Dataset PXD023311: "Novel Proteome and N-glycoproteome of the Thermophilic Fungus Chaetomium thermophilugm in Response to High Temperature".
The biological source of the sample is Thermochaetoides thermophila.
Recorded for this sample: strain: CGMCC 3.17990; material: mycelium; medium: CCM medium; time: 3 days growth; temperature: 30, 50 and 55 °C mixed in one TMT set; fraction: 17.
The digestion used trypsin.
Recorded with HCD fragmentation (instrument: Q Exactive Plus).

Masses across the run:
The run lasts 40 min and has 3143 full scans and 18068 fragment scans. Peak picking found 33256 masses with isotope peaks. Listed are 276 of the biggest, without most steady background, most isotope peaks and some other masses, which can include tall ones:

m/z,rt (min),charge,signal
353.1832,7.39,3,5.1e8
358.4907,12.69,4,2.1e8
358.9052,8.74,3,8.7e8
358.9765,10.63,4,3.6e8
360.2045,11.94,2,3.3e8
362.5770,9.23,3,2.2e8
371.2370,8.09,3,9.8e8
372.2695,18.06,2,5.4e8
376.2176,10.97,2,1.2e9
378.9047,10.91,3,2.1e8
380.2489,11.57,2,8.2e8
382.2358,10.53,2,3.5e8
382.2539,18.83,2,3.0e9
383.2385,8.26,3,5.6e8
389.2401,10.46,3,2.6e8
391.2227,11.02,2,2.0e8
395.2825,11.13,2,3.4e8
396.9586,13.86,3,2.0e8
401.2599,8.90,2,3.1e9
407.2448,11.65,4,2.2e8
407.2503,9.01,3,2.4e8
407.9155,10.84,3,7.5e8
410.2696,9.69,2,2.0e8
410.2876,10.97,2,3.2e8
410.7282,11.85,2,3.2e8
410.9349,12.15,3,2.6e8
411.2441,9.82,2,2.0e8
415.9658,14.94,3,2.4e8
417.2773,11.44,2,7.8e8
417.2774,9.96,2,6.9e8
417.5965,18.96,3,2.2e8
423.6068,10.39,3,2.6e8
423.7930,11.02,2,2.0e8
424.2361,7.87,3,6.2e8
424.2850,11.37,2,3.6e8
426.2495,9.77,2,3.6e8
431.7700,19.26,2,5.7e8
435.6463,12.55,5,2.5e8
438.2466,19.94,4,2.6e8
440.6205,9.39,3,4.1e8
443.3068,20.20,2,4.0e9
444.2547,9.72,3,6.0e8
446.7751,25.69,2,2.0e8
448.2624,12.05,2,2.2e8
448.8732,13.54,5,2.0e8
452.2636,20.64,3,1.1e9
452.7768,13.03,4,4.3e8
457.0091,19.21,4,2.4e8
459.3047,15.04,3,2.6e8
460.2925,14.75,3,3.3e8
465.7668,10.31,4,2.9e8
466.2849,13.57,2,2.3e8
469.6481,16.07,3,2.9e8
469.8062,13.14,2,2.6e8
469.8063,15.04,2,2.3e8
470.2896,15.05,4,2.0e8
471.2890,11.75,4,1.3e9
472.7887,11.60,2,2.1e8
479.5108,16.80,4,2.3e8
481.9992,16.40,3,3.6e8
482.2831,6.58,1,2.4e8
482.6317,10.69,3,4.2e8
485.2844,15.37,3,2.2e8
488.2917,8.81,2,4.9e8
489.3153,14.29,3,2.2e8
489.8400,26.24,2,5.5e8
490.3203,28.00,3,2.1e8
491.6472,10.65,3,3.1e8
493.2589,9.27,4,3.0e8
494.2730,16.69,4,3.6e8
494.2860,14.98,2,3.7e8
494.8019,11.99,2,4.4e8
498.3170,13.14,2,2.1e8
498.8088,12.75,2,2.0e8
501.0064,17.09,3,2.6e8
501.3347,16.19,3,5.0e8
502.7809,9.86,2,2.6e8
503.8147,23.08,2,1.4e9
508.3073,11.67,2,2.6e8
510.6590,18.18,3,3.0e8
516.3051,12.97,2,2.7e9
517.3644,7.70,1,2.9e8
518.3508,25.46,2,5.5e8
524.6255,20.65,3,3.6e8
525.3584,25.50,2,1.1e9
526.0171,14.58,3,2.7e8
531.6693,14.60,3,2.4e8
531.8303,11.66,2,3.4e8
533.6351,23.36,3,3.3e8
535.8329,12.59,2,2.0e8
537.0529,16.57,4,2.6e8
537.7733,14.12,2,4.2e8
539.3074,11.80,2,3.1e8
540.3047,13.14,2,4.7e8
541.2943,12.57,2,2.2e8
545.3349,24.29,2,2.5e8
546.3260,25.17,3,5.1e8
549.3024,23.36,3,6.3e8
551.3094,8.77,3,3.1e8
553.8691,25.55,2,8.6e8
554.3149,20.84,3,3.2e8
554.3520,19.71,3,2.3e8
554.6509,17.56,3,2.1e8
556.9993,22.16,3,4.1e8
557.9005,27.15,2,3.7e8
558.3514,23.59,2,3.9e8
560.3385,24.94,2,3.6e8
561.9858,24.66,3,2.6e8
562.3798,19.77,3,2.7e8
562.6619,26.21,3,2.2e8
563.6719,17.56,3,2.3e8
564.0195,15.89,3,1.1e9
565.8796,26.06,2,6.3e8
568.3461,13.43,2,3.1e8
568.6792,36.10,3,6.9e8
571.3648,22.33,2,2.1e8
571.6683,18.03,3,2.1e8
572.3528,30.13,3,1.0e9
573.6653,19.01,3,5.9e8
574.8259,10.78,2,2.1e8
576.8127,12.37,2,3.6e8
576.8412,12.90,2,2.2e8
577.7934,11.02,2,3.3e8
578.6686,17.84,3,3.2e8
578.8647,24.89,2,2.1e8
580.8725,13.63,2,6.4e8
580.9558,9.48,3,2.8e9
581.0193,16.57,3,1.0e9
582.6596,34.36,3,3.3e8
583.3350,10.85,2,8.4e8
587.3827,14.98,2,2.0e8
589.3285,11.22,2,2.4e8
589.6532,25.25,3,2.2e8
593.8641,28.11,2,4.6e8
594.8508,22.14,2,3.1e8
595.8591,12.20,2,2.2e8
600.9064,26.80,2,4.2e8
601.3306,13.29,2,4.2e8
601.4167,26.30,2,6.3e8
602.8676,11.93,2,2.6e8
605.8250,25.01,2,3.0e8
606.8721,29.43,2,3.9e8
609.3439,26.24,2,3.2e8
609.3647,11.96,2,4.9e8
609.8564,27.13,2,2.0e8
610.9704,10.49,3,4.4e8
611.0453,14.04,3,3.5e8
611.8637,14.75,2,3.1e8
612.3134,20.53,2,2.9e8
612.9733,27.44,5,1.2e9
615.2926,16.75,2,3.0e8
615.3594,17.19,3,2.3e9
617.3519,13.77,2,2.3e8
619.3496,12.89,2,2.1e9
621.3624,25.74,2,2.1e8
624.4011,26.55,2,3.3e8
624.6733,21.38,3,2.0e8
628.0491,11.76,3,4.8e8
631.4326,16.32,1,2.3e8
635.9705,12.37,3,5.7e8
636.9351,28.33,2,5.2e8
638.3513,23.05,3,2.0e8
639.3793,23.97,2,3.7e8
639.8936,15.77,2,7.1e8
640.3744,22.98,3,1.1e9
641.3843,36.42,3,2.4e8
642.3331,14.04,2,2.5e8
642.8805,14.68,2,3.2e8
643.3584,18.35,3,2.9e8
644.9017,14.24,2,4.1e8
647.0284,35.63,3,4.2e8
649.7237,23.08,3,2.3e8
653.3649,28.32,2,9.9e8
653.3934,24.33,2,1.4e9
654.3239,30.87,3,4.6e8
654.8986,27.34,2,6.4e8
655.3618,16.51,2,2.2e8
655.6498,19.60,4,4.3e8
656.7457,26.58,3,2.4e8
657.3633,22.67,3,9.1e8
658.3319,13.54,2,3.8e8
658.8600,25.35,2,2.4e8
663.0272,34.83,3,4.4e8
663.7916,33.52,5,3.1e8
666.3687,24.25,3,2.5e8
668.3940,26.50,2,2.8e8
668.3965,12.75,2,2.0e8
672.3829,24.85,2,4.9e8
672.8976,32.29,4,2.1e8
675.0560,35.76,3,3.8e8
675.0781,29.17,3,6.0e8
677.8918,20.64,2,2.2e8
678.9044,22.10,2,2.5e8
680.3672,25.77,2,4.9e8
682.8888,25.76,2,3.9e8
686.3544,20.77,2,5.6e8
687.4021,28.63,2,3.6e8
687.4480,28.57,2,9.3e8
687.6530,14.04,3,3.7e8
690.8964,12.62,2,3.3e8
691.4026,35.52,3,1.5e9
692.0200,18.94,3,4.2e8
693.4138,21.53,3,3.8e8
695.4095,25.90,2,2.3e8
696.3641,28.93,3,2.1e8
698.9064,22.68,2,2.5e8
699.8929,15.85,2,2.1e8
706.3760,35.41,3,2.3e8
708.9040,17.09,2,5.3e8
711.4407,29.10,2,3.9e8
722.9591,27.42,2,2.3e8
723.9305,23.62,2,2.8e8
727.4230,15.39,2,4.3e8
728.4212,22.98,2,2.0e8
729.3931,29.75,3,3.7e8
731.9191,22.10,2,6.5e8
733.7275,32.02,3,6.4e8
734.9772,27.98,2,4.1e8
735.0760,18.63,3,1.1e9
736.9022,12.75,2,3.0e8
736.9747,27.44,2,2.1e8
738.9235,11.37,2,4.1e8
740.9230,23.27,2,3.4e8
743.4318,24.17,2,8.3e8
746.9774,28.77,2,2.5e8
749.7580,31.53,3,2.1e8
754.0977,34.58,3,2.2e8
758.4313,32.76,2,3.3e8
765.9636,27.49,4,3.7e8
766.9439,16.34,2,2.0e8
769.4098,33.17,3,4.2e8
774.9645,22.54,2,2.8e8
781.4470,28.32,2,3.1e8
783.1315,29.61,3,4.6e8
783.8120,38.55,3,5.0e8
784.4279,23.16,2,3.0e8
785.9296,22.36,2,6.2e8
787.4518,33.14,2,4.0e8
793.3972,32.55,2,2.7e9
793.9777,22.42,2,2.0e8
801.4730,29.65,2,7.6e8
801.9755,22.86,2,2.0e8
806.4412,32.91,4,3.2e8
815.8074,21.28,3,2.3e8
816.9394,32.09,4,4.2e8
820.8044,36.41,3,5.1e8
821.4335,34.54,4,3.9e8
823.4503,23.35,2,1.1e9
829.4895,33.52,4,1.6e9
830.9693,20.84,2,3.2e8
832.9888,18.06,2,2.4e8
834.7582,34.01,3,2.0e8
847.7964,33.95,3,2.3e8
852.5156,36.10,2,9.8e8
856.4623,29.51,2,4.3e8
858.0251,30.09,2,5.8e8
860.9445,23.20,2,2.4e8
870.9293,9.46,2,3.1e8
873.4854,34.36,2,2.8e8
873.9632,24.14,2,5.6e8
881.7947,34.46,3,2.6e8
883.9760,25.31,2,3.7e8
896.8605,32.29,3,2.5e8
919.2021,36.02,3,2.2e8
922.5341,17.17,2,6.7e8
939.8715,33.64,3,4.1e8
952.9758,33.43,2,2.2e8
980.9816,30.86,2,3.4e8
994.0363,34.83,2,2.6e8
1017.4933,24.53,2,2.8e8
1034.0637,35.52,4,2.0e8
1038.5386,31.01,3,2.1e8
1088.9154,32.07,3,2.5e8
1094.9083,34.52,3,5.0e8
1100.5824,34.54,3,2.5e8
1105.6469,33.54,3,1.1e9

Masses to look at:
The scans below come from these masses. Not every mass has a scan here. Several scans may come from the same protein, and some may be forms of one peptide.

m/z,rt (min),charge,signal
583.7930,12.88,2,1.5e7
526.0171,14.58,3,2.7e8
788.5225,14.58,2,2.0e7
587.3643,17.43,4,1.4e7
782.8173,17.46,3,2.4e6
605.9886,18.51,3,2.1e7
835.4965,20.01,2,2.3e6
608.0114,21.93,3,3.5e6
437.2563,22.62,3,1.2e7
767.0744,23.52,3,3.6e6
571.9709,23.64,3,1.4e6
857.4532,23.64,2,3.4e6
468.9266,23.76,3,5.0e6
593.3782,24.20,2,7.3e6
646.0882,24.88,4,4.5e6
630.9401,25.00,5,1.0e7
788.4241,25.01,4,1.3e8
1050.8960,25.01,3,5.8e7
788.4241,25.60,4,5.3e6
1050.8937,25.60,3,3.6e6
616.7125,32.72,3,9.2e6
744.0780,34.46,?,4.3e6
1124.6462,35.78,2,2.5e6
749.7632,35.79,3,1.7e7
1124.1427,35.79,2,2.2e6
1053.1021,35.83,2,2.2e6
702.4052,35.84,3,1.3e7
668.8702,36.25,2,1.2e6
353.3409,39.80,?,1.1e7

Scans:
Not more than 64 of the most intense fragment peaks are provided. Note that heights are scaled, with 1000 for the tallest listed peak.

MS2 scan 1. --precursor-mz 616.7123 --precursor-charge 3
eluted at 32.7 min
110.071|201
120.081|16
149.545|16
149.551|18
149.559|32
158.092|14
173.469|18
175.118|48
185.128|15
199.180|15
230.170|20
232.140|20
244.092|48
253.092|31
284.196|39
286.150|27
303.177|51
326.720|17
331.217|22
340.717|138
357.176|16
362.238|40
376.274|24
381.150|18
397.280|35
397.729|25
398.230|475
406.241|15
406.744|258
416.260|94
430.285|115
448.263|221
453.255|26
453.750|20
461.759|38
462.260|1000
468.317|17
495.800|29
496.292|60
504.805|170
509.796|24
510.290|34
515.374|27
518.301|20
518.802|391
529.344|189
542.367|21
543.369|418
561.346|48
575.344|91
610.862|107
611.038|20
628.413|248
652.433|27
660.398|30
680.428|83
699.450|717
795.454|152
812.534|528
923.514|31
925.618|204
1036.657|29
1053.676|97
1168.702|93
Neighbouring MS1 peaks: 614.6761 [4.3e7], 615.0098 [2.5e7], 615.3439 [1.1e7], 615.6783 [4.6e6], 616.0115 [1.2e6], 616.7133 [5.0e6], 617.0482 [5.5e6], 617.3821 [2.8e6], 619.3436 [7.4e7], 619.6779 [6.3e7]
Best match: [TMT6plex]-TVLHDQLIAVLLAGR (0.99)
Fragment ions:
imm. H 110.071
y1-NH3 158.092
y1 175.118
int. IA 185.128
whole tag 230.170
y2 232.140
int. DQ 244.092
int. HD 253.092
int. IAV 284.196
y3-NH3 286.150
y3 303.177
b1 331.217
b4^2+ 340.717
int. DQL 357.176
int. HDQ 381.150
int. LIAV 397.280
b5^2+ 398.230
y4 416.260
b2 430.285
b6-H2O^2+ 453.255
b6-NH3^2+ 453.750
b6^2+ 462.260
b7-H2O^2+ 509.796
b7-NH3^2+ 510.290
a3 515.374
b7^2+ 518.802
y5 529.344
b3 543.369
b8^2+ 575.344
b9^2+ 610.862
p-NH3^3+ 611.038
y6 628.413
a4 652.433
b10^2+ 660.398
b4 680.428
y7 699.450
b5 795.454
y8 812.534
b6 923.514
y9 925.618
y10-NH3 1036.657
y10 1053.676
y11 1168.702

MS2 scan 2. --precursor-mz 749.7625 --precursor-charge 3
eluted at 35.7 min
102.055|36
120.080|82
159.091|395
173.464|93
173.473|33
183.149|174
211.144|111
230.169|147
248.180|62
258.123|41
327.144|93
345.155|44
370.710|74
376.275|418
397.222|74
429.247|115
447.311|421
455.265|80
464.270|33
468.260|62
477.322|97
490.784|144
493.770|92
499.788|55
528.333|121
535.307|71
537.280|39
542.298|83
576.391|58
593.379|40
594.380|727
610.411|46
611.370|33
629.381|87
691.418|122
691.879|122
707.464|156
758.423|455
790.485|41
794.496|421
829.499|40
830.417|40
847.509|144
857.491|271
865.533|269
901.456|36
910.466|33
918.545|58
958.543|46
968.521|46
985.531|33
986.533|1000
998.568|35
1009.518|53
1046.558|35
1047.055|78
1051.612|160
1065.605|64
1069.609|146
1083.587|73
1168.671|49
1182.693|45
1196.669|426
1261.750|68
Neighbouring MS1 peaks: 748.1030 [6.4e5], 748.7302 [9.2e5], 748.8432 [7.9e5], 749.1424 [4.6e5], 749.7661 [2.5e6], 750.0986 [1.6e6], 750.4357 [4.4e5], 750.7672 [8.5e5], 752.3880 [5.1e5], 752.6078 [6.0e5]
Best match: [TMT6plex]-AAGVTEVEPIWASLFAK[TMT6plex] (0.99)
Fragment ions:
imm. E 102.055
imm. F 120.080
imm. W 159.091
int. PI-CO 183.149
int. PI 211.144
whole tag 230.169
int. WA 258.123
int. WAS-H2O 327.144
int. WAS 345.155
y1 376.275
int. PIW 397.222
y2 447.311
int. PIWA 468.260
b4 528.333
y3 594.380
b5-H2O 611.370
b5 629.381
y4 707.464
b6 758.423
y5 794.496
a7 829.499
b7 857.491
y6 865.533
a8 958.543
b8-H2O 968.521
b8 986.533
y7 1051.612
b9 1083.587
a10 1168.671
b10 1196.669
y9 1261.750

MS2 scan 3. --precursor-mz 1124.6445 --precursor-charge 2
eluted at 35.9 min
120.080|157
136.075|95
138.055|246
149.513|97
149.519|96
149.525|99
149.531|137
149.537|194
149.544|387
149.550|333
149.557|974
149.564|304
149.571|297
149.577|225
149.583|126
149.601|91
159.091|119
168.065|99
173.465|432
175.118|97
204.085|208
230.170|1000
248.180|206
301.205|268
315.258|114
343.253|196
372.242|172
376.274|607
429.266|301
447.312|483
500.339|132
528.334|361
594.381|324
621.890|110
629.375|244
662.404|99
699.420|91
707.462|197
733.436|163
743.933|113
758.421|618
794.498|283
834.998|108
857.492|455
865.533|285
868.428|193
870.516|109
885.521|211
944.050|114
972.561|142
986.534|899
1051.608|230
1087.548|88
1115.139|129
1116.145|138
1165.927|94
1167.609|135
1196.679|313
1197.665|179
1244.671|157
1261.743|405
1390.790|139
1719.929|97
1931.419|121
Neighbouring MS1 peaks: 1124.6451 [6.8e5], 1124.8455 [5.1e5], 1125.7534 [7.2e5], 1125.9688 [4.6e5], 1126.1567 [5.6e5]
Best match: [TMT6plex]-AAGVTEVEPIWASLFAK[TMT6plex] with an M+1 precursor (0.99)
Fragment ions:
imm. F 120.080
imm. W 159.091
whole tag 230.170
b1 301.205
b2 372.242
y1 376.274
b3 429.266
y2 447.312
a4 500.339
b4 528.334
y3 594.381
b5 629.375
y4 707.462
b6 758.421
y5 794.498
b7 857.492
y6 865.533
b8 986.534
y7 1051.608
p-H2O^2+ 1115.139
b10 1196.679
y9 1261.743
y10 1390.790
y13 1719.929

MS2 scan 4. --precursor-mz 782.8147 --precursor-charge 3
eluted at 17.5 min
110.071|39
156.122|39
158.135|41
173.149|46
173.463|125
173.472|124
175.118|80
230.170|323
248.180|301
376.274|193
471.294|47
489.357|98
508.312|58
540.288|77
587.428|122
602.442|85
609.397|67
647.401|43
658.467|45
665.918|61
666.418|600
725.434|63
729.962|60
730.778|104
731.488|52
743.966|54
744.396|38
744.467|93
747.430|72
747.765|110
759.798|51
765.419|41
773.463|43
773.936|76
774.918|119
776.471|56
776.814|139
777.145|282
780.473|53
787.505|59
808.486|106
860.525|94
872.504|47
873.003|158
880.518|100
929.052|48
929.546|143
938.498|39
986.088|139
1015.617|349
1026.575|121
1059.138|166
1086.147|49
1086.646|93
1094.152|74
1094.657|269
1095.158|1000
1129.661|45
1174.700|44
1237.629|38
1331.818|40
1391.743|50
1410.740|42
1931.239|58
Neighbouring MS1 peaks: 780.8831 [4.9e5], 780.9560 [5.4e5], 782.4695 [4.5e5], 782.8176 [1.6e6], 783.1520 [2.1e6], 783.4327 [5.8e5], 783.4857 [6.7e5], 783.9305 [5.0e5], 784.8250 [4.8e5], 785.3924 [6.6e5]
Best match: [TMT6plex]-K[TMT6plex]AELDNK[TMT6plex]EEIIK[TMT6plex] (0.99)
Fragment ions:
whole tag 230.170
y1 376.274
y2 489.357
b5^2+ 508.312
b1 587.428
y3 602.442
y6^2+ 609.397
b2 658.467
y7^2+ 666.418
y4 731.488
b7^2+ 743.966
b7^2+ 13C 744.467
p-H2O^3+ 776.814
p-NH3^3+ 777.145
y9^2+ 780.473
b3 787.505
b8^2+ 808.486
y5 860.525
b9^2+ 873.003
y11^2+ 880.518
b10^2+ 929.546
b11^2+ 986.088
b5 1015.617
b6 1129.661
y7 1331.818

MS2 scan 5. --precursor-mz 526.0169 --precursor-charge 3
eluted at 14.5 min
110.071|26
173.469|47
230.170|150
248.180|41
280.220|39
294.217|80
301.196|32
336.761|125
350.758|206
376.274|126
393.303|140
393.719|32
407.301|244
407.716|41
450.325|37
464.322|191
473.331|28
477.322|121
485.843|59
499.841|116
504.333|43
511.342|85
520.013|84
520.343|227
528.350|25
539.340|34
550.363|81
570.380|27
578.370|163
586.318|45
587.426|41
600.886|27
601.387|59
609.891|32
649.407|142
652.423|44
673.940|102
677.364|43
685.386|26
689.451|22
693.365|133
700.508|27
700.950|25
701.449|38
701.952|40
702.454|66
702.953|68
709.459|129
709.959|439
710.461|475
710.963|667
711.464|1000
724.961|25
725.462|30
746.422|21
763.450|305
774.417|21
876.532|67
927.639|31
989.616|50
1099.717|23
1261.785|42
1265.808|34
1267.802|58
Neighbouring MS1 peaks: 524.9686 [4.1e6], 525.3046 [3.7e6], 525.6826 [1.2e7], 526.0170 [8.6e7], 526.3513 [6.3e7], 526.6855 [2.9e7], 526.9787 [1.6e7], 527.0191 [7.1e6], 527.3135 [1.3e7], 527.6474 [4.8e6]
Best match: [TMT6plex]-K[TMT6plex]LINATTK[TMT6plex] (0.99)
Fragment ions:
whole tag 230.170
b1^2+ 294.217
b2^2+ 350.758
y1 376.274
b3^2+ 407.301
b4^2+ 464.322
y2 477.322
b5^2+ 499.841
p-H2O^3+ 520.013
p-NH3^3+ 520.343
b6^2+ 550.363
y3 578.370
b1 587.426
b7^2+ 600.886
y4 649.407
b2 700.508
y5-NH3 746.422
y5 763.450
y6 876.532
b4 927.639
y7 989.616
b6 1099.717

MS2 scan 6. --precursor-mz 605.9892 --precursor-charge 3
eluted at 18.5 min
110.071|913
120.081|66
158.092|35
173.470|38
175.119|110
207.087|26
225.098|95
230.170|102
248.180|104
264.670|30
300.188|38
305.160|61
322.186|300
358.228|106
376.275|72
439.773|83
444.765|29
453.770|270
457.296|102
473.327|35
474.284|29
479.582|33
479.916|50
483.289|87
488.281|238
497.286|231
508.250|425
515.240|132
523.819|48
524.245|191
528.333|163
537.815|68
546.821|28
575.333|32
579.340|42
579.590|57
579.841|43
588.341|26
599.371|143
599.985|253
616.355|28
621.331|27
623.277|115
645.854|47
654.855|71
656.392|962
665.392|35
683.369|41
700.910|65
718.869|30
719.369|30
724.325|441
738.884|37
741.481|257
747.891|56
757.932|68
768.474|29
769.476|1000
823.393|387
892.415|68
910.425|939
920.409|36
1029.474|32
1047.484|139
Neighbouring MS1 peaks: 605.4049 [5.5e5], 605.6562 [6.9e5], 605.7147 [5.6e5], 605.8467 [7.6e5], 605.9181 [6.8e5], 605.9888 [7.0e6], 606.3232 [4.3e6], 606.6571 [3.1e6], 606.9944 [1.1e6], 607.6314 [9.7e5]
Best match: [TMT6plex]-QVAAGLHSVTDGEFR (0.99)
Fragment ions:
imm. H 110.071
imm. F 120.081
y1-NH3 158.092
y1 175.119
int. HS-H2O 207.087
int. HS 225.098
whole tag 230.170
y2-NH3 305.160
y2 322.186
b1 358.228
b7-H2O^2+ 444.765
b7^2+ 453.770
b2 457.296
b8-H2O^2+ 488.281
b8^2+ 497.286
y4 508.250
y9-H2O^2+ 515.240
y9^2+ 524.245
b3 528.333
b9-H2O^2+ 537.815
b9^2+ 546.821
b10-H2O^2+ 588.341
b4 599.371
p-H2O^3+ 599.985
y5 623.277
b11-H2O^2+ 645.854
b11^2+ 654.855
b5 656.392
b12^2+ 683.369
y6 724.325
b13-H2O^2+ 738.884
a6 741.481
b13^2+ 747.891
b6 769.476
y7 823.393
y8-H2O 892.415
y8 910.425
y9-H2O 1029.474
y9 1047.484

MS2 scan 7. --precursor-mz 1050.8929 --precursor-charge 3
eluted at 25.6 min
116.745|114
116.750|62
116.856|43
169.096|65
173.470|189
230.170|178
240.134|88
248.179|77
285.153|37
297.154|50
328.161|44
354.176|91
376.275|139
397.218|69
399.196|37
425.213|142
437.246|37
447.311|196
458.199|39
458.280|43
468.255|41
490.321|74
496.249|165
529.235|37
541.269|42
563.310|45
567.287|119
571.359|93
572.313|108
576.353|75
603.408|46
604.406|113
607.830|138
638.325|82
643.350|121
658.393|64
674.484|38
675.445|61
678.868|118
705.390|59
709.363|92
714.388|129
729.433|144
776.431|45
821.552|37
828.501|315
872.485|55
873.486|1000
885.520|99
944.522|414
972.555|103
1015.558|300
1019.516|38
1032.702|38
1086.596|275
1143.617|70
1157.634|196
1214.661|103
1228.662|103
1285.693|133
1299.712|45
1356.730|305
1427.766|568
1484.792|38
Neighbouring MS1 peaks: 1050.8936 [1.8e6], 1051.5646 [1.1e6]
Best match: [TMT6plex]-DLLSAVGSGGGAAAAPAAGGAAAAAAAPAEEAK[TMT6plex] (0.99)
Fragment ions:
int. AP 169.096
whole tag 230.170
int. AAP 240.134
int. AAAA 285.153
int. PAAG 297.154
int. PAAGG 354.176
y1 376.275
int. PAAGGA 425.213
y6^2+ 437.246
y2 447.311
b2 458.280
b3 571.359
y3 576.353
b4 658.393
y4 705.390
y14^2+ 714.388
b5 729.433
y5 776.431
b6 828.501
y6 873.486
b7 885.520
y7 944.522
b8 972.555
y8 1015.558
b10 1086.596
b11 1143.617
y10 1157.634
b12 1214.661
y11 1228.662
b13 1285.693
y12 1299.712
b14 1356.730
b15 1427.766
y15 1484.792

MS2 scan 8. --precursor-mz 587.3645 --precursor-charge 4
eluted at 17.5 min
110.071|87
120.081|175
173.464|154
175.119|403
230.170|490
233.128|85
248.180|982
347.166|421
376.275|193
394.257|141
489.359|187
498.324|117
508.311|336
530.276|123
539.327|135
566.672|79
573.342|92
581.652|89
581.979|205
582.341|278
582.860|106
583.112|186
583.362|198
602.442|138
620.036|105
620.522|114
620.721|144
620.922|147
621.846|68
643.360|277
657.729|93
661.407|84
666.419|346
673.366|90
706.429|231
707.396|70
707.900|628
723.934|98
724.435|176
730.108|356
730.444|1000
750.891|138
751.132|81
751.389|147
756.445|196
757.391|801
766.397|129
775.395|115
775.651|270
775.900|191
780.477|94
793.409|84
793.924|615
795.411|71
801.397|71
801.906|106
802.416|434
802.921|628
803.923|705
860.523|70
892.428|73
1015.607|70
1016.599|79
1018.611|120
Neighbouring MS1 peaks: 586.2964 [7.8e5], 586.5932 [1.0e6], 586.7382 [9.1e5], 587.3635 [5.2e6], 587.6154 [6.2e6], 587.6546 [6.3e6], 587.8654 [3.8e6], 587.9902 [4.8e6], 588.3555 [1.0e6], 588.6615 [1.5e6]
Same neutral mass as scan 4, in a different charge state and at about the same time. Recurring here: scan 4's b5, b5^2+, y1, y2, y3, y5, y7^2+ and y9^2+.
Best match: [TMT6plex]-K[TMT6plex]AELDNK[TMT6plex]EEIIK[TMT6plex] (0.99)
Fragment ions:
whole tag 230.170
y1 376.275
b3^2+ 394.257
y2 489.359
b5^2+ 508.311
b8^3+ 539.327
b9^3+ 582.341
p-H2O^4+ 582.860
p-NH3^4+ 583.112
p-NH3^4+ 13C 583.362
y3 602.442
b10^3+ 620.036
b11^3+ 657.729
y7^2+ 666.419
y8^2+ 723.934
y9^2+ 780.477
y5 860.523
b5 1015.607

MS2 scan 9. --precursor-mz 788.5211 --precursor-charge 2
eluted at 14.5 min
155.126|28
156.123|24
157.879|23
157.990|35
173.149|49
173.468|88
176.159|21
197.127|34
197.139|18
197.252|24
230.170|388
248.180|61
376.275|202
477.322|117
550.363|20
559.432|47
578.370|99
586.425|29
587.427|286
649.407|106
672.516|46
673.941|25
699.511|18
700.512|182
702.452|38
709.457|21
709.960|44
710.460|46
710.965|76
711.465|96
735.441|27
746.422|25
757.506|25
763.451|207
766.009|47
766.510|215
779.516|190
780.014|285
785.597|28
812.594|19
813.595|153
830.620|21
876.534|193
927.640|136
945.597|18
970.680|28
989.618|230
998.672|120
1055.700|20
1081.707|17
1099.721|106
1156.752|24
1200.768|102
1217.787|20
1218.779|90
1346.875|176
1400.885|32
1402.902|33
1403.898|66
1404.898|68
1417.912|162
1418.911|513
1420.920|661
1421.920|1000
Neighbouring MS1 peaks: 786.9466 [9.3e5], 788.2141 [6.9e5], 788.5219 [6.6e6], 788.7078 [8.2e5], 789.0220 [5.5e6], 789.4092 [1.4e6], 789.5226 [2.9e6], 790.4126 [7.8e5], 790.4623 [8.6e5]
The same neutral mass as scan 5, at another charge and at about the same time. Shared peaks include scan 5's b6^2+, y1, y2, y3, y4, y5, y6 and y7.
Best match: [TMT6plex]-K[TMT6plex]LINATTK[TMT6plex] (0.99)
Fragment ions:
whole tag 230.170
y1 376.275
y2 477.322
b6^2+ 550.363
a1 559.432
y3 578.370
b1 587.427
y4 649.407
a2 672.516
b2 700.512
y5-NH3 746.422
y5 763.451
p-H2O^2+ 779.516
p-NH3^2+ 780.014
a3 785.597
b3 813.595
y6 876.534
b4 927.640
a5 970.680
y7 989.618
b5 998.672
b6-H2O 1081.707
b6 1099.721
b7 1200.768

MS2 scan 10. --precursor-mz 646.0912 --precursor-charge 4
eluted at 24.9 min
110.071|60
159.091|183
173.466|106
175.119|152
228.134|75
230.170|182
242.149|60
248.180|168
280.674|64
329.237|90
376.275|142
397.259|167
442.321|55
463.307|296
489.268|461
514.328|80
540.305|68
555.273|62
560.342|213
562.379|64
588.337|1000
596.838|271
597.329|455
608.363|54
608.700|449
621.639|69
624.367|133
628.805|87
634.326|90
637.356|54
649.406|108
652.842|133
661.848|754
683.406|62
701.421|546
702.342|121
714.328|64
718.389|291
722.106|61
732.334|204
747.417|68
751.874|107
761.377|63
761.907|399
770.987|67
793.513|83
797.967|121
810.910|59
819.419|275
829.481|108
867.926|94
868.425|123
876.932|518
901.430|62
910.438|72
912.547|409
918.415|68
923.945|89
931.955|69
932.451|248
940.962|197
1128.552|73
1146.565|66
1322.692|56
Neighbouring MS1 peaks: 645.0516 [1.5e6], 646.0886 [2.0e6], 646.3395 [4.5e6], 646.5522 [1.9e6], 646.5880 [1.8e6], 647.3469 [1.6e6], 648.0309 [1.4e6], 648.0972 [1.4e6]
Best match: [TMT6plex]-ESVSENPHFFVTSELSVSK[TMT6plex] (0.90)
Fragment ions:
imm. H 110.071
whole tag 230.170
y1 376.275
y2 463.307
y8^2+ 540.305
b8^2+ 555.273
y3 562.379
b9^2+ 628.805
y4 649.406
b10^2+ 702.342
b11^2+ 751.874
b5 761.377
b14-H2O^2+ 901.430
b14^2+ 910.438

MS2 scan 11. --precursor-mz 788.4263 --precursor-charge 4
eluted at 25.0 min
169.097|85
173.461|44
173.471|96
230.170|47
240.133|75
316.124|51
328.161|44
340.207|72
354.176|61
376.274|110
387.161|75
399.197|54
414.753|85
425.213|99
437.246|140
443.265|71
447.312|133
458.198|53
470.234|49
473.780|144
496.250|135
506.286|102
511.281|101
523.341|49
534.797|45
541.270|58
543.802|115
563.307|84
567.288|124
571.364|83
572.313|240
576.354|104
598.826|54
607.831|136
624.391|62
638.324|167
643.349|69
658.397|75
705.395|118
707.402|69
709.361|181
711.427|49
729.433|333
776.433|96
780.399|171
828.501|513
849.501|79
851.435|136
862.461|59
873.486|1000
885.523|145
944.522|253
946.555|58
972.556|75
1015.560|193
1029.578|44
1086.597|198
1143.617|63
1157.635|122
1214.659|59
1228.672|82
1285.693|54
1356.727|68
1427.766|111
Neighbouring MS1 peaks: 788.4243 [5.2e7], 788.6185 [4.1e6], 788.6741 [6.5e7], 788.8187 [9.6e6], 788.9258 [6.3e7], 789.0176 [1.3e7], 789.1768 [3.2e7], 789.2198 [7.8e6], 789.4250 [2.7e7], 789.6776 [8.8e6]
The same neutral mass as scan 7, in a different charge state. Recurring here: scan 7's y4, y5, y6, y6^2+, y7, y8, y10 and y11.
Best match: [TMT6plex]-DLLSAVGSGGGAAAAPAAGGAAAAAAAPAEEAK[TMT6plex] (0.99)
Fragment ions:
int. AP 169.097
whole tag 230.170
int. AAP 240.133
int. PAAGG 354.176
y1 376.274
int. PAAGGA 425.213
y6^2+ 437.246
y2 447.312
y9-H2O^2+ 534.797
y9^2+ 543.802
b3 571.364
y3 576.354
b4 658.397
y4 705.395
b5-H2O 711.427
b5 729.433
y5 776.433
b6 828.501
y18^2+ 862.461
y6 873.486
b7 885.523
y7 944.522
b8 972.556
y8 1015.560
b9 1029.578
b10 1086.597
b11 1143.617
y10 1157.635
b12 1214.659
y11 1228.672
b13 1285.693
b14 1356.727
b15 1427.766

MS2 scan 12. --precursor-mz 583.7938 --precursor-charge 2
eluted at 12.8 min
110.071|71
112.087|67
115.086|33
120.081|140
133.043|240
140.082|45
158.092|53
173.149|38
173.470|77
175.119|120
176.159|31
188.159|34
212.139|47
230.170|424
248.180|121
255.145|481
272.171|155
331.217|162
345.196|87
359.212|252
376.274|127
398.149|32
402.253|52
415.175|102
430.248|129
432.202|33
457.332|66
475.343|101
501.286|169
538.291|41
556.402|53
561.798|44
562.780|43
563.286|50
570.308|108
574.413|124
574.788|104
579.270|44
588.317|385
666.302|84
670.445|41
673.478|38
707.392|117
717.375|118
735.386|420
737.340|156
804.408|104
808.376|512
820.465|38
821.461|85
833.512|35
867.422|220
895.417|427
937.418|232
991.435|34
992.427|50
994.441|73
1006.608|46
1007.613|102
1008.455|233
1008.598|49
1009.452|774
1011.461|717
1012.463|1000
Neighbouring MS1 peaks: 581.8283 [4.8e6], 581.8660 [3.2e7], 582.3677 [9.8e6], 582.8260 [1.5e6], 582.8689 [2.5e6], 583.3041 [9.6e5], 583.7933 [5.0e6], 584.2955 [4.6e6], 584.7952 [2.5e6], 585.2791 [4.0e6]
Best match: [TMT6plex]-EAASFC[Carbamidomethyl]PR (0.99)
Fragment ions:
imm. R-NH3 112.087
imm. F 120.081
imm. C(cam) 133.043
y1-NH3 158.092
y1 175.119
whole tag 230.170
y2-NH3 255.145
y2 272.171
a1 331.217
b1 359.212
a2 402.253
y3-NH3 415.175
b2 430.248
y3 432.202
b3 501.286
b4-H2O 570.308
p-H2O^2+ 574.788
y4 579.270
b4 588.317
y5 666.302
a5 707.392
b5-H2O 717.375
b5 735.386
y6 737.340
y7 808.376
a6 867.422
b6 895.417

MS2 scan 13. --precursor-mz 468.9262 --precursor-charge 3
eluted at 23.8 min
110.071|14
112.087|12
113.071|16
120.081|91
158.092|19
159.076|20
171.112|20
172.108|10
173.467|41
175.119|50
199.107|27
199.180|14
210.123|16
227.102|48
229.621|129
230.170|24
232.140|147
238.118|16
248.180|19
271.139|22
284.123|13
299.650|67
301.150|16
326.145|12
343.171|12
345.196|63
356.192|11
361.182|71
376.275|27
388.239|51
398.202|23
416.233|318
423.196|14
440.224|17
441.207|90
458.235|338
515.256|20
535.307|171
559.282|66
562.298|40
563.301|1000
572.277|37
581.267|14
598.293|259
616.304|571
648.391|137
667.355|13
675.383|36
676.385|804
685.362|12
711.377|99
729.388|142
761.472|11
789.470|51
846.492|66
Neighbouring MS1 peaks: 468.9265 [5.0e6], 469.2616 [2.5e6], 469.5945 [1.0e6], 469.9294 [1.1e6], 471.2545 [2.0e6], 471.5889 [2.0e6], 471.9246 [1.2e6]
Best match: [TMT6plex]-DAFLIGTPEGR (0.99)
Fragment ions:
imm. R-NH3 112.087
imm. F 120.081
y1-NH3 158.092
int. GT 159.076
int. IG 171.112
y1 175.119
int. TP 199.107
int. PE 227.102
y4^2+ 229.621
whole tag 230.170
y2 232.140
y5-H2O^2+ 271.139
int. PEG 284.123
y6-H2O^2+ 299.650
y3-H2O 343.171
b1 345.196
y7-H2O^2+ 356.192
y3 361.182
a2 388.239
b2 416.233
y4-H2O 440.224
y4-NH3 441.207
y4 458.235
a3 535.307
y5 559.282
b3 563.301
y6-H2O 598.293
y6 616.304
a4 648.391
b4 676.385
y7-H2O 711.377
y7 729.388
a5 761.472
b5 789.470
b6 846.492

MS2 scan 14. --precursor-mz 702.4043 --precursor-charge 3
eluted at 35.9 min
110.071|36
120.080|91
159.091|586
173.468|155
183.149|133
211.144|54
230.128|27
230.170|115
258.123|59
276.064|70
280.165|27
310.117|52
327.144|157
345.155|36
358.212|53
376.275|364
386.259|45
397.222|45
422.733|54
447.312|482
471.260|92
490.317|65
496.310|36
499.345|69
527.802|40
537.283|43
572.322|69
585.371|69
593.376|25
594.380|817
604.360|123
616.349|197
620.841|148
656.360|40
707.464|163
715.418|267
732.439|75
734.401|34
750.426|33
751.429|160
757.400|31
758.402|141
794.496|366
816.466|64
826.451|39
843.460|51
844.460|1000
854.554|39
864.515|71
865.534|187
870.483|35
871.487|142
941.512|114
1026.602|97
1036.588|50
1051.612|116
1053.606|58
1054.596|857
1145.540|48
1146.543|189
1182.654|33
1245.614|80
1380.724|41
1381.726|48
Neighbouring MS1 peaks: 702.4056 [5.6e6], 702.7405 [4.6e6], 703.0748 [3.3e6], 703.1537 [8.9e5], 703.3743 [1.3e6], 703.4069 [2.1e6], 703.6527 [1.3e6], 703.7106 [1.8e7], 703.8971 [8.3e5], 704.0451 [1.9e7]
Against scan 2, this peptide measures about 142.07 Da lighter. Shared peaks include that scan's y1, y2, y3, y4, y5, y6 and y7. Shifted by that mass: that scan's b4 to 386.259 (b2 here), b6 to 616.349 (b4 here), b7 to 715.418 (b5 here), b8 to 844.460 (b6 here), b9 to 941.512 (b7 here).
Best match: [TMT6plex]-GVTEVEPIWASLFAK[TMT6plex] (0.99)
Fragment ions:
imm. F 120.080
imm. W 159.091
int. PI-CO 183.149
int. PI 211.144
int. WA-CO 230.128
whole tag 230.170
int. WA 258.123
int. WAS-H2O 327.144
int. WAS 345.155
y1 376.275
b2 386.259
int. PIW 397.222
y2 447.312
y3 594.380
b4 616.349
y4 707.464
b5 715.418
y5 794.496
a6 816.466
b6-H2O 826.451
b6 844.460
y6 865.534
b7 941.512
a8 1026.602
b8-H2O 1036.588
y7 1051.612
b8 1054.596
b11-H2O 1380.724
b11-H2O 13C 1381.726

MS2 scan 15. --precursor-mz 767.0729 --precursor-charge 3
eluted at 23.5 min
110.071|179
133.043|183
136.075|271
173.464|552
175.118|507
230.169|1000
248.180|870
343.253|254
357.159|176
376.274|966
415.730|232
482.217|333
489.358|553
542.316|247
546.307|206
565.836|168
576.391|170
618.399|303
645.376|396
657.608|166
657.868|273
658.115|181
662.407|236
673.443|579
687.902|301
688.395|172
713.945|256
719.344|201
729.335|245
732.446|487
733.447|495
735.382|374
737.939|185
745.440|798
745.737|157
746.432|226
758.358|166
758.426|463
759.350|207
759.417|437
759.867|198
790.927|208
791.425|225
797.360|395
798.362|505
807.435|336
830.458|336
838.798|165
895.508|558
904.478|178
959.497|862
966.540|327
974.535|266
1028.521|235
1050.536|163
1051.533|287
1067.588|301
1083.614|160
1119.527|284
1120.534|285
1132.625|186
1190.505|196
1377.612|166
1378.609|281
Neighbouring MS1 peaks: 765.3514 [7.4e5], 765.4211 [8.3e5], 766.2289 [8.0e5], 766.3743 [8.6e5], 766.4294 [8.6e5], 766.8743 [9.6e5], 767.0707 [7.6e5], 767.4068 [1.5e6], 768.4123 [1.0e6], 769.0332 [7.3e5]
Best match: [TMT6plex]-SGATVNAEC[Carbamidomethyl]ITAYNELK[TMT6plex] (0.99)
Fragment ions:
imm. C(cam) 133.043
imm. Y 136.075
whole tag 230.169
y1 376.274
y2 489.358
b4 546.307
y3 618.399
b5 645.376
y4 732.446
y10^2+ 735.382
b6 759.417
b7 830.458
y5 895.508
b8 959.497
y6 966.540
y7 1067.588
b9 1119.527
b9 13C 1120.534

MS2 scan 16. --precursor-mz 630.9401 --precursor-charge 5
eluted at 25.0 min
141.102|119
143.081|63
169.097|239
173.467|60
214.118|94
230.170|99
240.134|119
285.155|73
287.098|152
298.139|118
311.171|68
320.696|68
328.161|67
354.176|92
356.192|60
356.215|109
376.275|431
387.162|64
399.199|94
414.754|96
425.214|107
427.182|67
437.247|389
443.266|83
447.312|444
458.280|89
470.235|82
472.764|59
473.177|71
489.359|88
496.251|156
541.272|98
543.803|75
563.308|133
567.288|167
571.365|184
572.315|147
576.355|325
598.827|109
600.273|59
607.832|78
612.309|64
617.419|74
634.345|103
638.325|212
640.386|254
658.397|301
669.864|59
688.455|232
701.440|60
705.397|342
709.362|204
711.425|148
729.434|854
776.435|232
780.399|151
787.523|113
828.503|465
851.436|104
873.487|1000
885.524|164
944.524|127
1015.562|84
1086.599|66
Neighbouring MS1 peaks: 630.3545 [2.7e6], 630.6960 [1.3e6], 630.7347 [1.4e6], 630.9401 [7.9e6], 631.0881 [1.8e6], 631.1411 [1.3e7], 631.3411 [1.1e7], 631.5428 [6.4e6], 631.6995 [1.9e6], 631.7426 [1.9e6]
The same neutral mass as scan 7, at another charge. Recurring here: scan 7's y2, y3, y4, y5, y6, y6^2+, y7 and y8.
Best match: [TMT6plex]-DLLSAVGSGGGAAAAPAAGGAAAAAAAPAEEAK[TMT6plex] (0.99)
Fragment ions:
int. AP-CO 141.102
int. AA 143.081
int. AP 169.097
int. AAA 214.118
whole tag 230.170
int. AAP 240.134
int. AAAA 285.155
int. PAE 298.139
int. AAAP 311.171
int. PAAGG 354.176
y1 376.275
int. PAAGGA 425.214
int. PAEE 427.182
y6^2+ 437.247
y2 447.312
b2 458.280
y7^2+ 472.764
y9^2+ 543.803
b3 571.365
y3 576.355
b4-H2O 640.386
b4 658.397
a5 701.440
y4 705.397
b5-H2O 711.425
b5 729.434
y5 776.435
b6 828.503
y6 873.487
b7 885.524
y7 944.524
y8 1015.562
b10 1086.599

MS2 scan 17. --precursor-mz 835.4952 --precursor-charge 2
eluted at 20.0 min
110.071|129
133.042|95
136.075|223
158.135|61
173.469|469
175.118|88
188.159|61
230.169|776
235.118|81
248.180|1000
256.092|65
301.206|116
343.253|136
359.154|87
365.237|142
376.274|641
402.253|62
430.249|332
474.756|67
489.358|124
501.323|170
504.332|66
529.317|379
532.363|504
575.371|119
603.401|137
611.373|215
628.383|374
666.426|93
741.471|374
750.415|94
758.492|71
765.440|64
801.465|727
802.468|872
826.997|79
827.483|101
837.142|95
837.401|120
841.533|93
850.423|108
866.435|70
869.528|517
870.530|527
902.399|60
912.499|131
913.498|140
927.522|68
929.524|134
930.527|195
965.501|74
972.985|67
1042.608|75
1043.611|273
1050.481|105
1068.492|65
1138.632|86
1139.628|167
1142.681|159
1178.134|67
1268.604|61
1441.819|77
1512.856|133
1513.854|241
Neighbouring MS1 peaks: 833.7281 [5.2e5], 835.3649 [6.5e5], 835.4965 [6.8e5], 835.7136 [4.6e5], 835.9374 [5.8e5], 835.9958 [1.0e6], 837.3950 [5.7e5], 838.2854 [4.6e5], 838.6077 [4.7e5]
Best match: [TMT6plex]-AEVVLQPGDGVK[TMT6plex] (0.99)
Fragment ions:
whole tag 230.169
b1 301.206
y1 376.274
a2 402.253
b2 430.249
a3 501.323
b3 529.317
y3 532.363
b4 628.383
b5 741.471
y6 801.465
a6 841.533
b6 869.528
b6 13C 870.530
y7-NH3 912.499
y7-NH3 13C 913.498
y7 929.524
y8 1042.608
b9 1138.632

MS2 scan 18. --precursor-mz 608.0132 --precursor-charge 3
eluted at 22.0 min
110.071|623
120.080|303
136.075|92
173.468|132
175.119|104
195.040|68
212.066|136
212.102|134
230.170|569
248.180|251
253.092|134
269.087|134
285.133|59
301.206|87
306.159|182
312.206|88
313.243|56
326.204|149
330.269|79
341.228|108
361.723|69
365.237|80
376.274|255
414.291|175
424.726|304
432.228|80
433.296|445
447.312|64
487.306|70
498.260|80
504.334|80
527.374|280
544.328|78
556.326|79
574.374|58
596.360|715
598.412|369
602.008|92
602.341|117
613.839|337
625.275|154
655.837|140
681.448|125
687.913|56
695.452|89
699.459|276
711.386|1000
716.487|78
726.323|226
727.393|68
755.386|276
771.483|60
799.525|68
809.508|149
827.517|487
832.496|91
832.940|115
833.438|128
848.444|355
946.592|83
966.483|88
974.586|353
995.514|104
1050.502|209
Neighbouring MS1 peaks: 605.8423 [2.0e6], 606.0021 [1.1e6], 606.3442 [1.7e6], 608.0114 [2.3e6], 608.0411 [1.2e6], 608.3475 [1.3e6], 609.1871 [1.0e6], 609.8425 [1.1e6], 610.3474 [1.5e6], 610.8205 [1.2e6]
Best match: [TMT6plex]-AILATQFHDYGK[TMT6plex] (0.99)
Fragment ions:
imm. H 110.071
imm. F 120.080
imm. Y 136.075
whole tag 230.170
int. HD 253.092
int. FH 285.133
b1 301.206
y1 376.274
b2 414.291
y5^2+ 424.726
y2 433.296
y6^2+ 498.260
b3 527.374
b8^2+ 556.326
y3 596.360
b4 598.412
p-H2O^3+ 602.008
p-NH3^3+ 602.341
b9^2+ 613.839
b5-H2O 681.448
b5 699.459
y4 711.386
a6 799.525
b6-H2O 809.508
b6 827.517
y5 848.444
a7 946.592
b7 974.586
y6 995.514

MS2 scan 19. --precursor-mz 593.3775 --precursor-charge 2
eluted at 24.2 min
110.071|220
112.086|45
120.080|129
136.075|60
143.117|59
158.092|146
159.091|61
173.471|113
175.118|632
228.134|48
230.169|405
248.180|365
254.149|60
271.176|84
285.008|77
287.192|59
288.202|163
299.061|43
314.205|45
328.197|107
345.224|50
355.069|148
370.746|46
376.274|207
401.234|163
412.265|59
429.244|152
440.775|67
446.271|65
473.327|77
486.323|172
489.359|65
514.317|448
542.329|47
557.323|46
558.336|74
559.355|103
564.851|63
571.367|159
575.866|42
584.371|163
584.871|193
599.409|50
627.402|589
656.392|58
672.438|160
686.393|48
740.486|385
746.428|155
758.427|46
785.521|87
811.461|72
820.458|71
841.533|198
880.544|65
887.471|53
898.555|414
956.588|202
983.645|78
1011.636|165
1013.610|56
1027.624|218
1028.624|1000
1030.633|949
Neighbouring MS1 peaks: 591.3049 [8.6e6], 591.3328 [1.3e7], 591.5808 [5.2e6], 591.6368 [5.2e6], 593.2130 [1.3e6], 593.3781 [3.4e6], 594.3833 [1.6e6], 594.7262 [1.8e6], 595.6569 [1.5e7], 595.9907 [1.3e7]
Best match: [TMT6plex]-GNIILTGLR (0.99)
Fragment ions:
imm. R-NH3 112.086
y1-NH3 158.092
y1 175.118
int. NI 228.134
whole tag 230.169
y2-NH3 271.176
b1 287.192
y2 288.202
y3-NH3 328.197
y3 345.224
b2 401.234
y4-NH3 429.244
y4 446.271
a3 486.323
b3 514.317
y5-NH3 542.329
y5 559.355
p-H2O^2+ 584.371
p-NH3^2+ 584.871
a4 599.409
b4 627.402
y6 672.438
b5 740.486
y7 785.521
b6 841.533
b7-H2O 880.544
b7 898.555
a8 983.645
b8 1011.636

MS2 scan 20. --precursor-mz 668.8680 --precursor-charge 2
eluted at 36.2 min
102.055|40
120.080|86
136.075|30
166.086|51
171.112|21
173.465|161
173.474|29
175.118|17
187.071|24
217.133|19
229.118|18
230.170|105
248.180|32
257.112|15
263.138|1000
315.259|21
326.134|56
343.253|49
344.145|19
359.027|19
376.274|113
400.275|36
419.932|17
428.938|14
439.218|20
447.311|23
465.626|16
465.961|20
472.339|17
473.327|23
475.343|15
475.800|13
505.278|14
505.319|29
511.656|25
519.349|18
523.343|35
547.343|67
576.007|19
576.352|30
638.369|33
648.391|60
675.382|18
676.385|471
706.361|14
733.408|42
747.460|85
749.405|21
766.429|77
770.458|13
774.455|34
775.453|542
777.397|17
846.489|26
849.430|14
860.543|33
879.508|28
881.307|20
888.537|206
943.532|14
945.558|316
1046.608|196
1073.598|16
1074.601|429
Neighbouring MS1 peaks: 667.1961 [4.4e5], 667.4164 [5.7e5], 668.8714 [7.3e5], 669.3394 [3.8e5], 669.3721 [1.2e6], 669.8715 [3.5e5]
Best match: [TMT6plex]-LGFEVIGEPF (0.99)
Fragment ions:
imm. E 102.055
imm. F 120.080
y1 166.086
int. IG 171.112
int. GE 187.071
int. EV 229.118
whole tag 230.170
y2 263.138
a1 315.259
b1 343.253
b2 400.275
a3 519.349
b3 547.343
a4 648.391
b4 676.385
a5 747.460
b5 775.453
a6 860.543
b6 888.537
b7 945.558
a8 1046.608
b8 1074.601

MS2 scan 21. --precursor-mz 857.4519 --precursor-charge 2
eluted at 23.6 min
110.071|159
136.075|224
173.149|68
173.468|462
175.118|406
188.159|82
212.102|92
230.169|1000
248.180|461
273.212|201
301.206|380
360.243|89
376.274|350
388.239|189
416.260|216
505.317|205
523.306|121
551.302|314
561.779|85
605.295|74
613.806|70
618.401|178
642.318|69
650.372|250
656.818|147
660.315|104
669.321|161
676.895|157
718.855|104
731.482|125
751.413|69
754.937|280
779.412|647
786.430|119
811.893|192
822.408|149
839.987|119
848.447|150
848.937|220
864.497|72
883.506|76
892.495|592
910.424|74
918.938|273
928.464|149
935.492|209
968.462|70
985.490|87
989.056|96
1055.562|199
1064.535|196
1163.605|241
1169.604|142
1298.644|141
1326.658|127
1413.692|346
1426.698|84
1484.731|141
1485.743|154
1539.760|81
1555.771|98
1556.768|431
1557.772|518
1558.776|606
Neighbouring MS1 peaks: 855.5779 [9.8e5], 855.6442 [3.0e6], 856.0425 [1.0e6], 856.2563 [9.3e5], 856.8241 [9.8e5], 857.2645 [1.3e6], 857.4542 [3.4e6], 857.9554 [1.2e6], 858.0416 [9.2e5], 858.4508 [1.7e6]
Best match: [TMT6plex]-ASYVEIYNEQLR (0.99)
Fragment ions:
imm. Y 136.075
y1 175.118
whole tag 230.169
a1 273.212
b1 301.206
a2 360.243
b2 388.239
y3 416.260
a3 523.306
b3 551.302
y5-NH3 642.318
b4 650.372
a5 751.413
b5 779.412
y6 822.408
p-H2O^2+ 848.447
p-NH3^2+ 848.937
a6 864.497
b6 892.495
y7 935.492
b7 1055.562
y8 1064.535
y9 1163.605
b8 1169.604
b9 1298.644
y10 1326.658
y11 1413.692
b10 1426.698

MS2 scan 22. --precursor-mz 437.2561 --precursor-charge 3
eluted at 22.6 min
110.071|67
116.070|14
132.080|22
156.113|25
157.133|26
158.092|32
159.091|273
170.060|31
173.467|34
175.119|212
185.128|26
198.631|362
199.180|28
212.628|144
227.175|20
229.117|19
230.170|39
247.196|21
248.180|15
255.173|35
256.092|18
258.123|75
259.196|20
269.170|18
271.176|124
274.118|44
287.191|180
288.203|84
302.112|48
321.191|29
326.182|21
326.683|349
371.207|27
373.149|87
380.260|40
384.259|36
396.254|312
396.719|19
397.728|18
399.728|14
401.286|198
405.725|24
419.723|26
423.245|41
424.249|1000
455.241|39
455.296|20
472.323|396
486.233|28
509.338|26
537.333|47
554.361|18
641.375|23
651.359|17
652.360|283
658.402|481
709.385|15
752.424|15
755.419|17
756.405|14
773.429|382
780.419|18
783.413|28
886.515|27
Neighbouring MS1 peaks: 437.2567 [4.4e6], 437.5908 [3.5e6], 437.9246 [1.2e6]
Best match: [TMT6plex]-GHIDWAIIR (0.99)
Fragment ions:
imm. H 110.071
int. AI-CO 157.133
y1-NH3 158.092
imm. W 159.091
y1 175.119
int. AI 185.128
int. II-CO 199.180
b2^2+ 212.628
int. II 227.175
int. ID 229.117
whole tag 230.170
int. WA 258.123
a1 259.196
b3^2+ 269.170
y2-NH3 271.176
int. DW-CO 274.118
b1 287.191
y2 288.203
int. DW 302.112
y5-NH3^2+ 321.191
b4^2+ 326.683
int. WAI 371.207
int. DWA 373.149
y3-NH3 384.259
a2 396.254
y3 401.286
b5^2+ 419.723
b2 424.249
b6^2+ 455.241
y4-NH3 455.296
y4 472.323
int. IDWA 486.233
a3 509.338
b3 537.333
y5-NH3 641.375
b4 652.360
y5 658.402
y6-H2O 755.419
y6-NH3 756.405
y6 773.429
y7 886.515

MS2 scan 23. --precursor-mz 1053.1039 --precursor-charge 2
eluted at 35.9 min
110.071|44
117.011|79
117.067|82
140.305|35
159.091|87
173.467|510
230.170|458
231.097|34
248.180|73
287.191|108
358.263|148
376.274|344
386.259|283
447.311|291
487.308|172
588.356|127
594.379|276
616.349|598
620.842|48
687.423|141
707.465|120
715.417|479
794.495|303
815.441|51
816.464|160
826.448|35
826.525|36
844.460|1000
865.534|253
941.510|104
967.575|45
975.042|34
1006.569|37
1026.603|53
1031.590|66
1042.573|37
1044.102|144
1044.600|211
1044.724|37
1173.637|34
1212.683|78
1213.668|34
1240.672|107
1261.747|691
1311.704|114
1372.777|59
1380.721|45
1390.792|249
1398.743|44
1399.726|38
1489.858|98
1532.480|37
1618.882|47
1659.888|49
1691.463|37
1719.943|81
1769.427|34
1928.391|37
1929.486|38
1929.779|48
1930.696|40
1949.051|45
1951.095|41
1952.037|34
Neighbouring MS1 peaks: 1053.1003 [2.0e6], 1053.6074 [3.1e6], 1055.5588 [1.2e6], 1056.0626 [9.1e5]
Same neutral mass as scan 14, at another charge and at about the same time. Shared peaks include that scan's b6, b7, y1, y2, y3, y4, y5 and y6.
Best match: [TMT6plex]-GVTEVEPIWASLFAK[TMT6plex] (0.99)
Fragment ions:
imm. W 159.091
whole tag 230.170
int. TE 231.097
b1 287.191
a2 358.263
y1 376.274
b2 386.259
y2 447.311
b3 487.308
a4 588.356
y3 594.379
b4 616.349
a5 687.423
y4 707.465
b5 715.417
y5 794.495
a6 816.464
b6-H2O 826.448
b6 844.460
y6 865.534
b7 941.510
p-H2O^2+ 1044.102
p-H2O^2+ 13C 1044.600
a9 1212.683
b9 1240.672
y9 1261.747
b10 1311.704
y10-H2O 1372.777
b11-H2O 1380.721
y10 1390.792
b11 1398.743
y11 1489.858
y13 1719.943

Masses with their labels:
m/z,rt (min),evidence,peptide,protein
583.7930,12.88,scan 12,[TMT6plex]-EAASFC[Carbamidomethyl]PR,Cobalamin-independent methionine synthase MetE C-terminal/archaeal domain-containing protein (G0S313)
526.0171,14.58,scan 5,[TMT6plex]-K[TMT6plex]LINATTK[TMT6plex],Cofilin (G0RYB2)
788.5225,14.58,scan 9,[TMT6plex]-K[TMT6plex]LINATTK[TMT6plex],Cofilin (G0RYB2)
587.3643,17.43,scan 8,[TMT6plex]-K[TMT6plex]AELDNK[TMT6plex]EEIIK[TMT6plex],Cobalamin-independent methionine synthase MetE C-terminal/archaeal domain-containing protein (G0S313)
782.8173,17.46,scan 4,[TMT6plex]-K[TMT6plex]AELDNK[TMT6plex]EEIIK[TMT6plex],Cobalamin-independent methionine synthase MetE C-terminal/archaeal domain-containing protein (G0S313)
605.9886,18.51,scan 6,[TMT6plex]-QVAAGLHSVTDGEFR,Cobalamin-independent methionine synthase MetE C-terminal/archaeal domain-containing protein (G0S313)
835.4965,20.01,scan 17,[TMT6plex]-AEVVLQPGDGVK[TMT6plex],Uncharacterized protein (G0SCL9)
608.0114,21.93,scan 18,[TMT6plex]-AILATQFHDYGK[TMT6plex],Uncharacterized protein (G0SCL9)
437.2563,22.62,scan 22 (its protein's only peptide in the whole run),[TMT6plex]-GHIDWAIIR,allantoicase (G0RZF5) (rests on one peptide)
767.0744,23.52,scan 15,[TMT6plex]-SGATVNAEC[Carbamidomethyl]ITAYNELK[TMT6plex],Cofilin (G0RYB2)
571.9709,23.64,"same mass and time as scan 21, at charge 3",[TMT6plex]-ASYVEIYNEQLR,Putative kinesin family protein (G0RZW3)
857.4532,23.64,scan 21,[TMT6plex]-ASYVEIYNEQLR,Putative kinesin family protein (G0RZW3)
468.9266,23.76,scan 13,[TMT6plex]-DAFLIGTPEGR,N-acetyltransferase domain-containing protein (G0S0L7)
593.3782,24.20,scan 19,[TMT6plex]-GNIILTGLR,Putative kinesin family protein (G0RZW3)
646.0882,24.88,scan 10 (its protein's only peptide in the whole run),[TMT6plex]-ESVSENPHFFVTSELSVSK[TMT6plex],CTHT_0032020 (rests on one peptide)
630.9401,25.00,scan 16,[TMT6plex]-DLLSAVGSGGGAAAAPAAGGAAAAAAAPAEEAK[TMT6plex],Large ribosomal subunit protein P1 (G0SEG9)
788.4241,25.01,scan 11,[TMT6plex]-DLLSAVGSGGGAAAAPAAGGAAAAAAAPAEEAK[TMT6plex],Large ribosomal subunit protein P1 (G0SEG9)
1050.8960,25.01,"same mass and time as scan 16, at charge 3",[TMT6plex]-DLLSAVGSGGGAAAAPAAGGAAAAAAAPAEEAK[TMT6plex],Large ribosomal subunit protein P1 (G0SEG9)
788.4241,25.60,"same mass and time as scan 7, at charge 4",[TMT6plex]-DLLSAVGSGGGAAAAPAAGGAAAAAAAPAEEAK[TMT6plex],Large ribosomal subunit protein P1 (G0SEG9)
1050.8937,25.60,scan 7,[TMT6plex]-DLLSAVGSGGGAAAAPAAGGAAAAAAAPAEEAK[TMT6plex],Large ribosomal subunit protein P1 (G0SEG9)
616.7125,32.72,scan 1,[TMT6plex]-TVLHDQLIAVLLAGR,Uncharacterized protein (G0SCL9)
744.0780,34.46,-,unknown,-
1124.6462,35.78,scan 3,[TMT6plex]-AAGVTEVEPIWASLFAK[TMT6plex] with an M+1 precursor,Large ribosomal subunit protein P1 (G0SEG9)
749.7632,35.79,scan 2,[TMT6plex]-AAGVTEVEPIWASLFAK[TMT6plex],Large ribosomal subunit protein P1 (G0SEG9)
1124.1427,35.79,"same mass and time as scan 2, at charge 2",[TMT6plex]-AAGVTEVEPIWASLFAK[TMT6plex],Large ribosomal subunit protein P1 (G0SEG9)
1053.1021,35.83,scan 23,[TMT6plex]-GVTEVEPIWASLFAK[TMT6plex],Large ribosomal subunit protein P1 (G0SEG9)
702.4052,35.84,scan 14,[TMT6plex]-GVTEVEPIWASLFAK[TMT6plex],Large ribosomal subunit protein P1 (G0SEG9)
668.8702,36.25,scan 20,[TMT6plex]-LGFEVIGEPF,N-acetyltransferase domain-containing protein (G0S0L7)
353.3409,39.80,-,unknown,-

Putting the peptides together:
- Scans 1, 17 and 18: 3 peptides of Uncharacterized protein (CTHT_0057700, G0SCL9, Chaetomium thermophilum). These scans cover residues 113-124, 316-330 and 518-529 of its 542 residues.
- Scans 2, 3, 7, 11, 14, 16 and 23: 3 peptides of Large ribosomal subunit protein P1 (CTHT_0063710, G0SEG9, Chaetomium thermophilum). These scans cover residues 33-49 and 58-90 of its 111 residues.
- Scans 4, 6, 8 and 12: 3 peptides of Cobalamin-independent methionine synthase MetE C-terminal/archaeal domain-containing protein (CTHT_0019270, G0S313, Chaetomium thermophilum). These scans cover residues 55-69, 314-325 and 329-336 of its 384 residues.
- Scans 5, 9 and 15: 2 peptides of Cofilin (CTHT_0006070, G0RYB2, Chaetomium thermophilum). These scans cover residues 4-20 and 57-64 of its 155 residues.
- Scans 13 and 20: 2 peptides of N-acetyltransferase domain-containing protein (CTHT_0010460, G0S0L7, Chaetomium thermophilum). These scans cover residues 175-185 and 191-200 of its 217 residues.
- Scans 19 and 21: 2 peptides of Putative kinesin family protein (CTHT_0004430, G0RZW3, Chaetomium thermophilum). These scans cover residues 222-233 and 257-265 of its 1851 residues.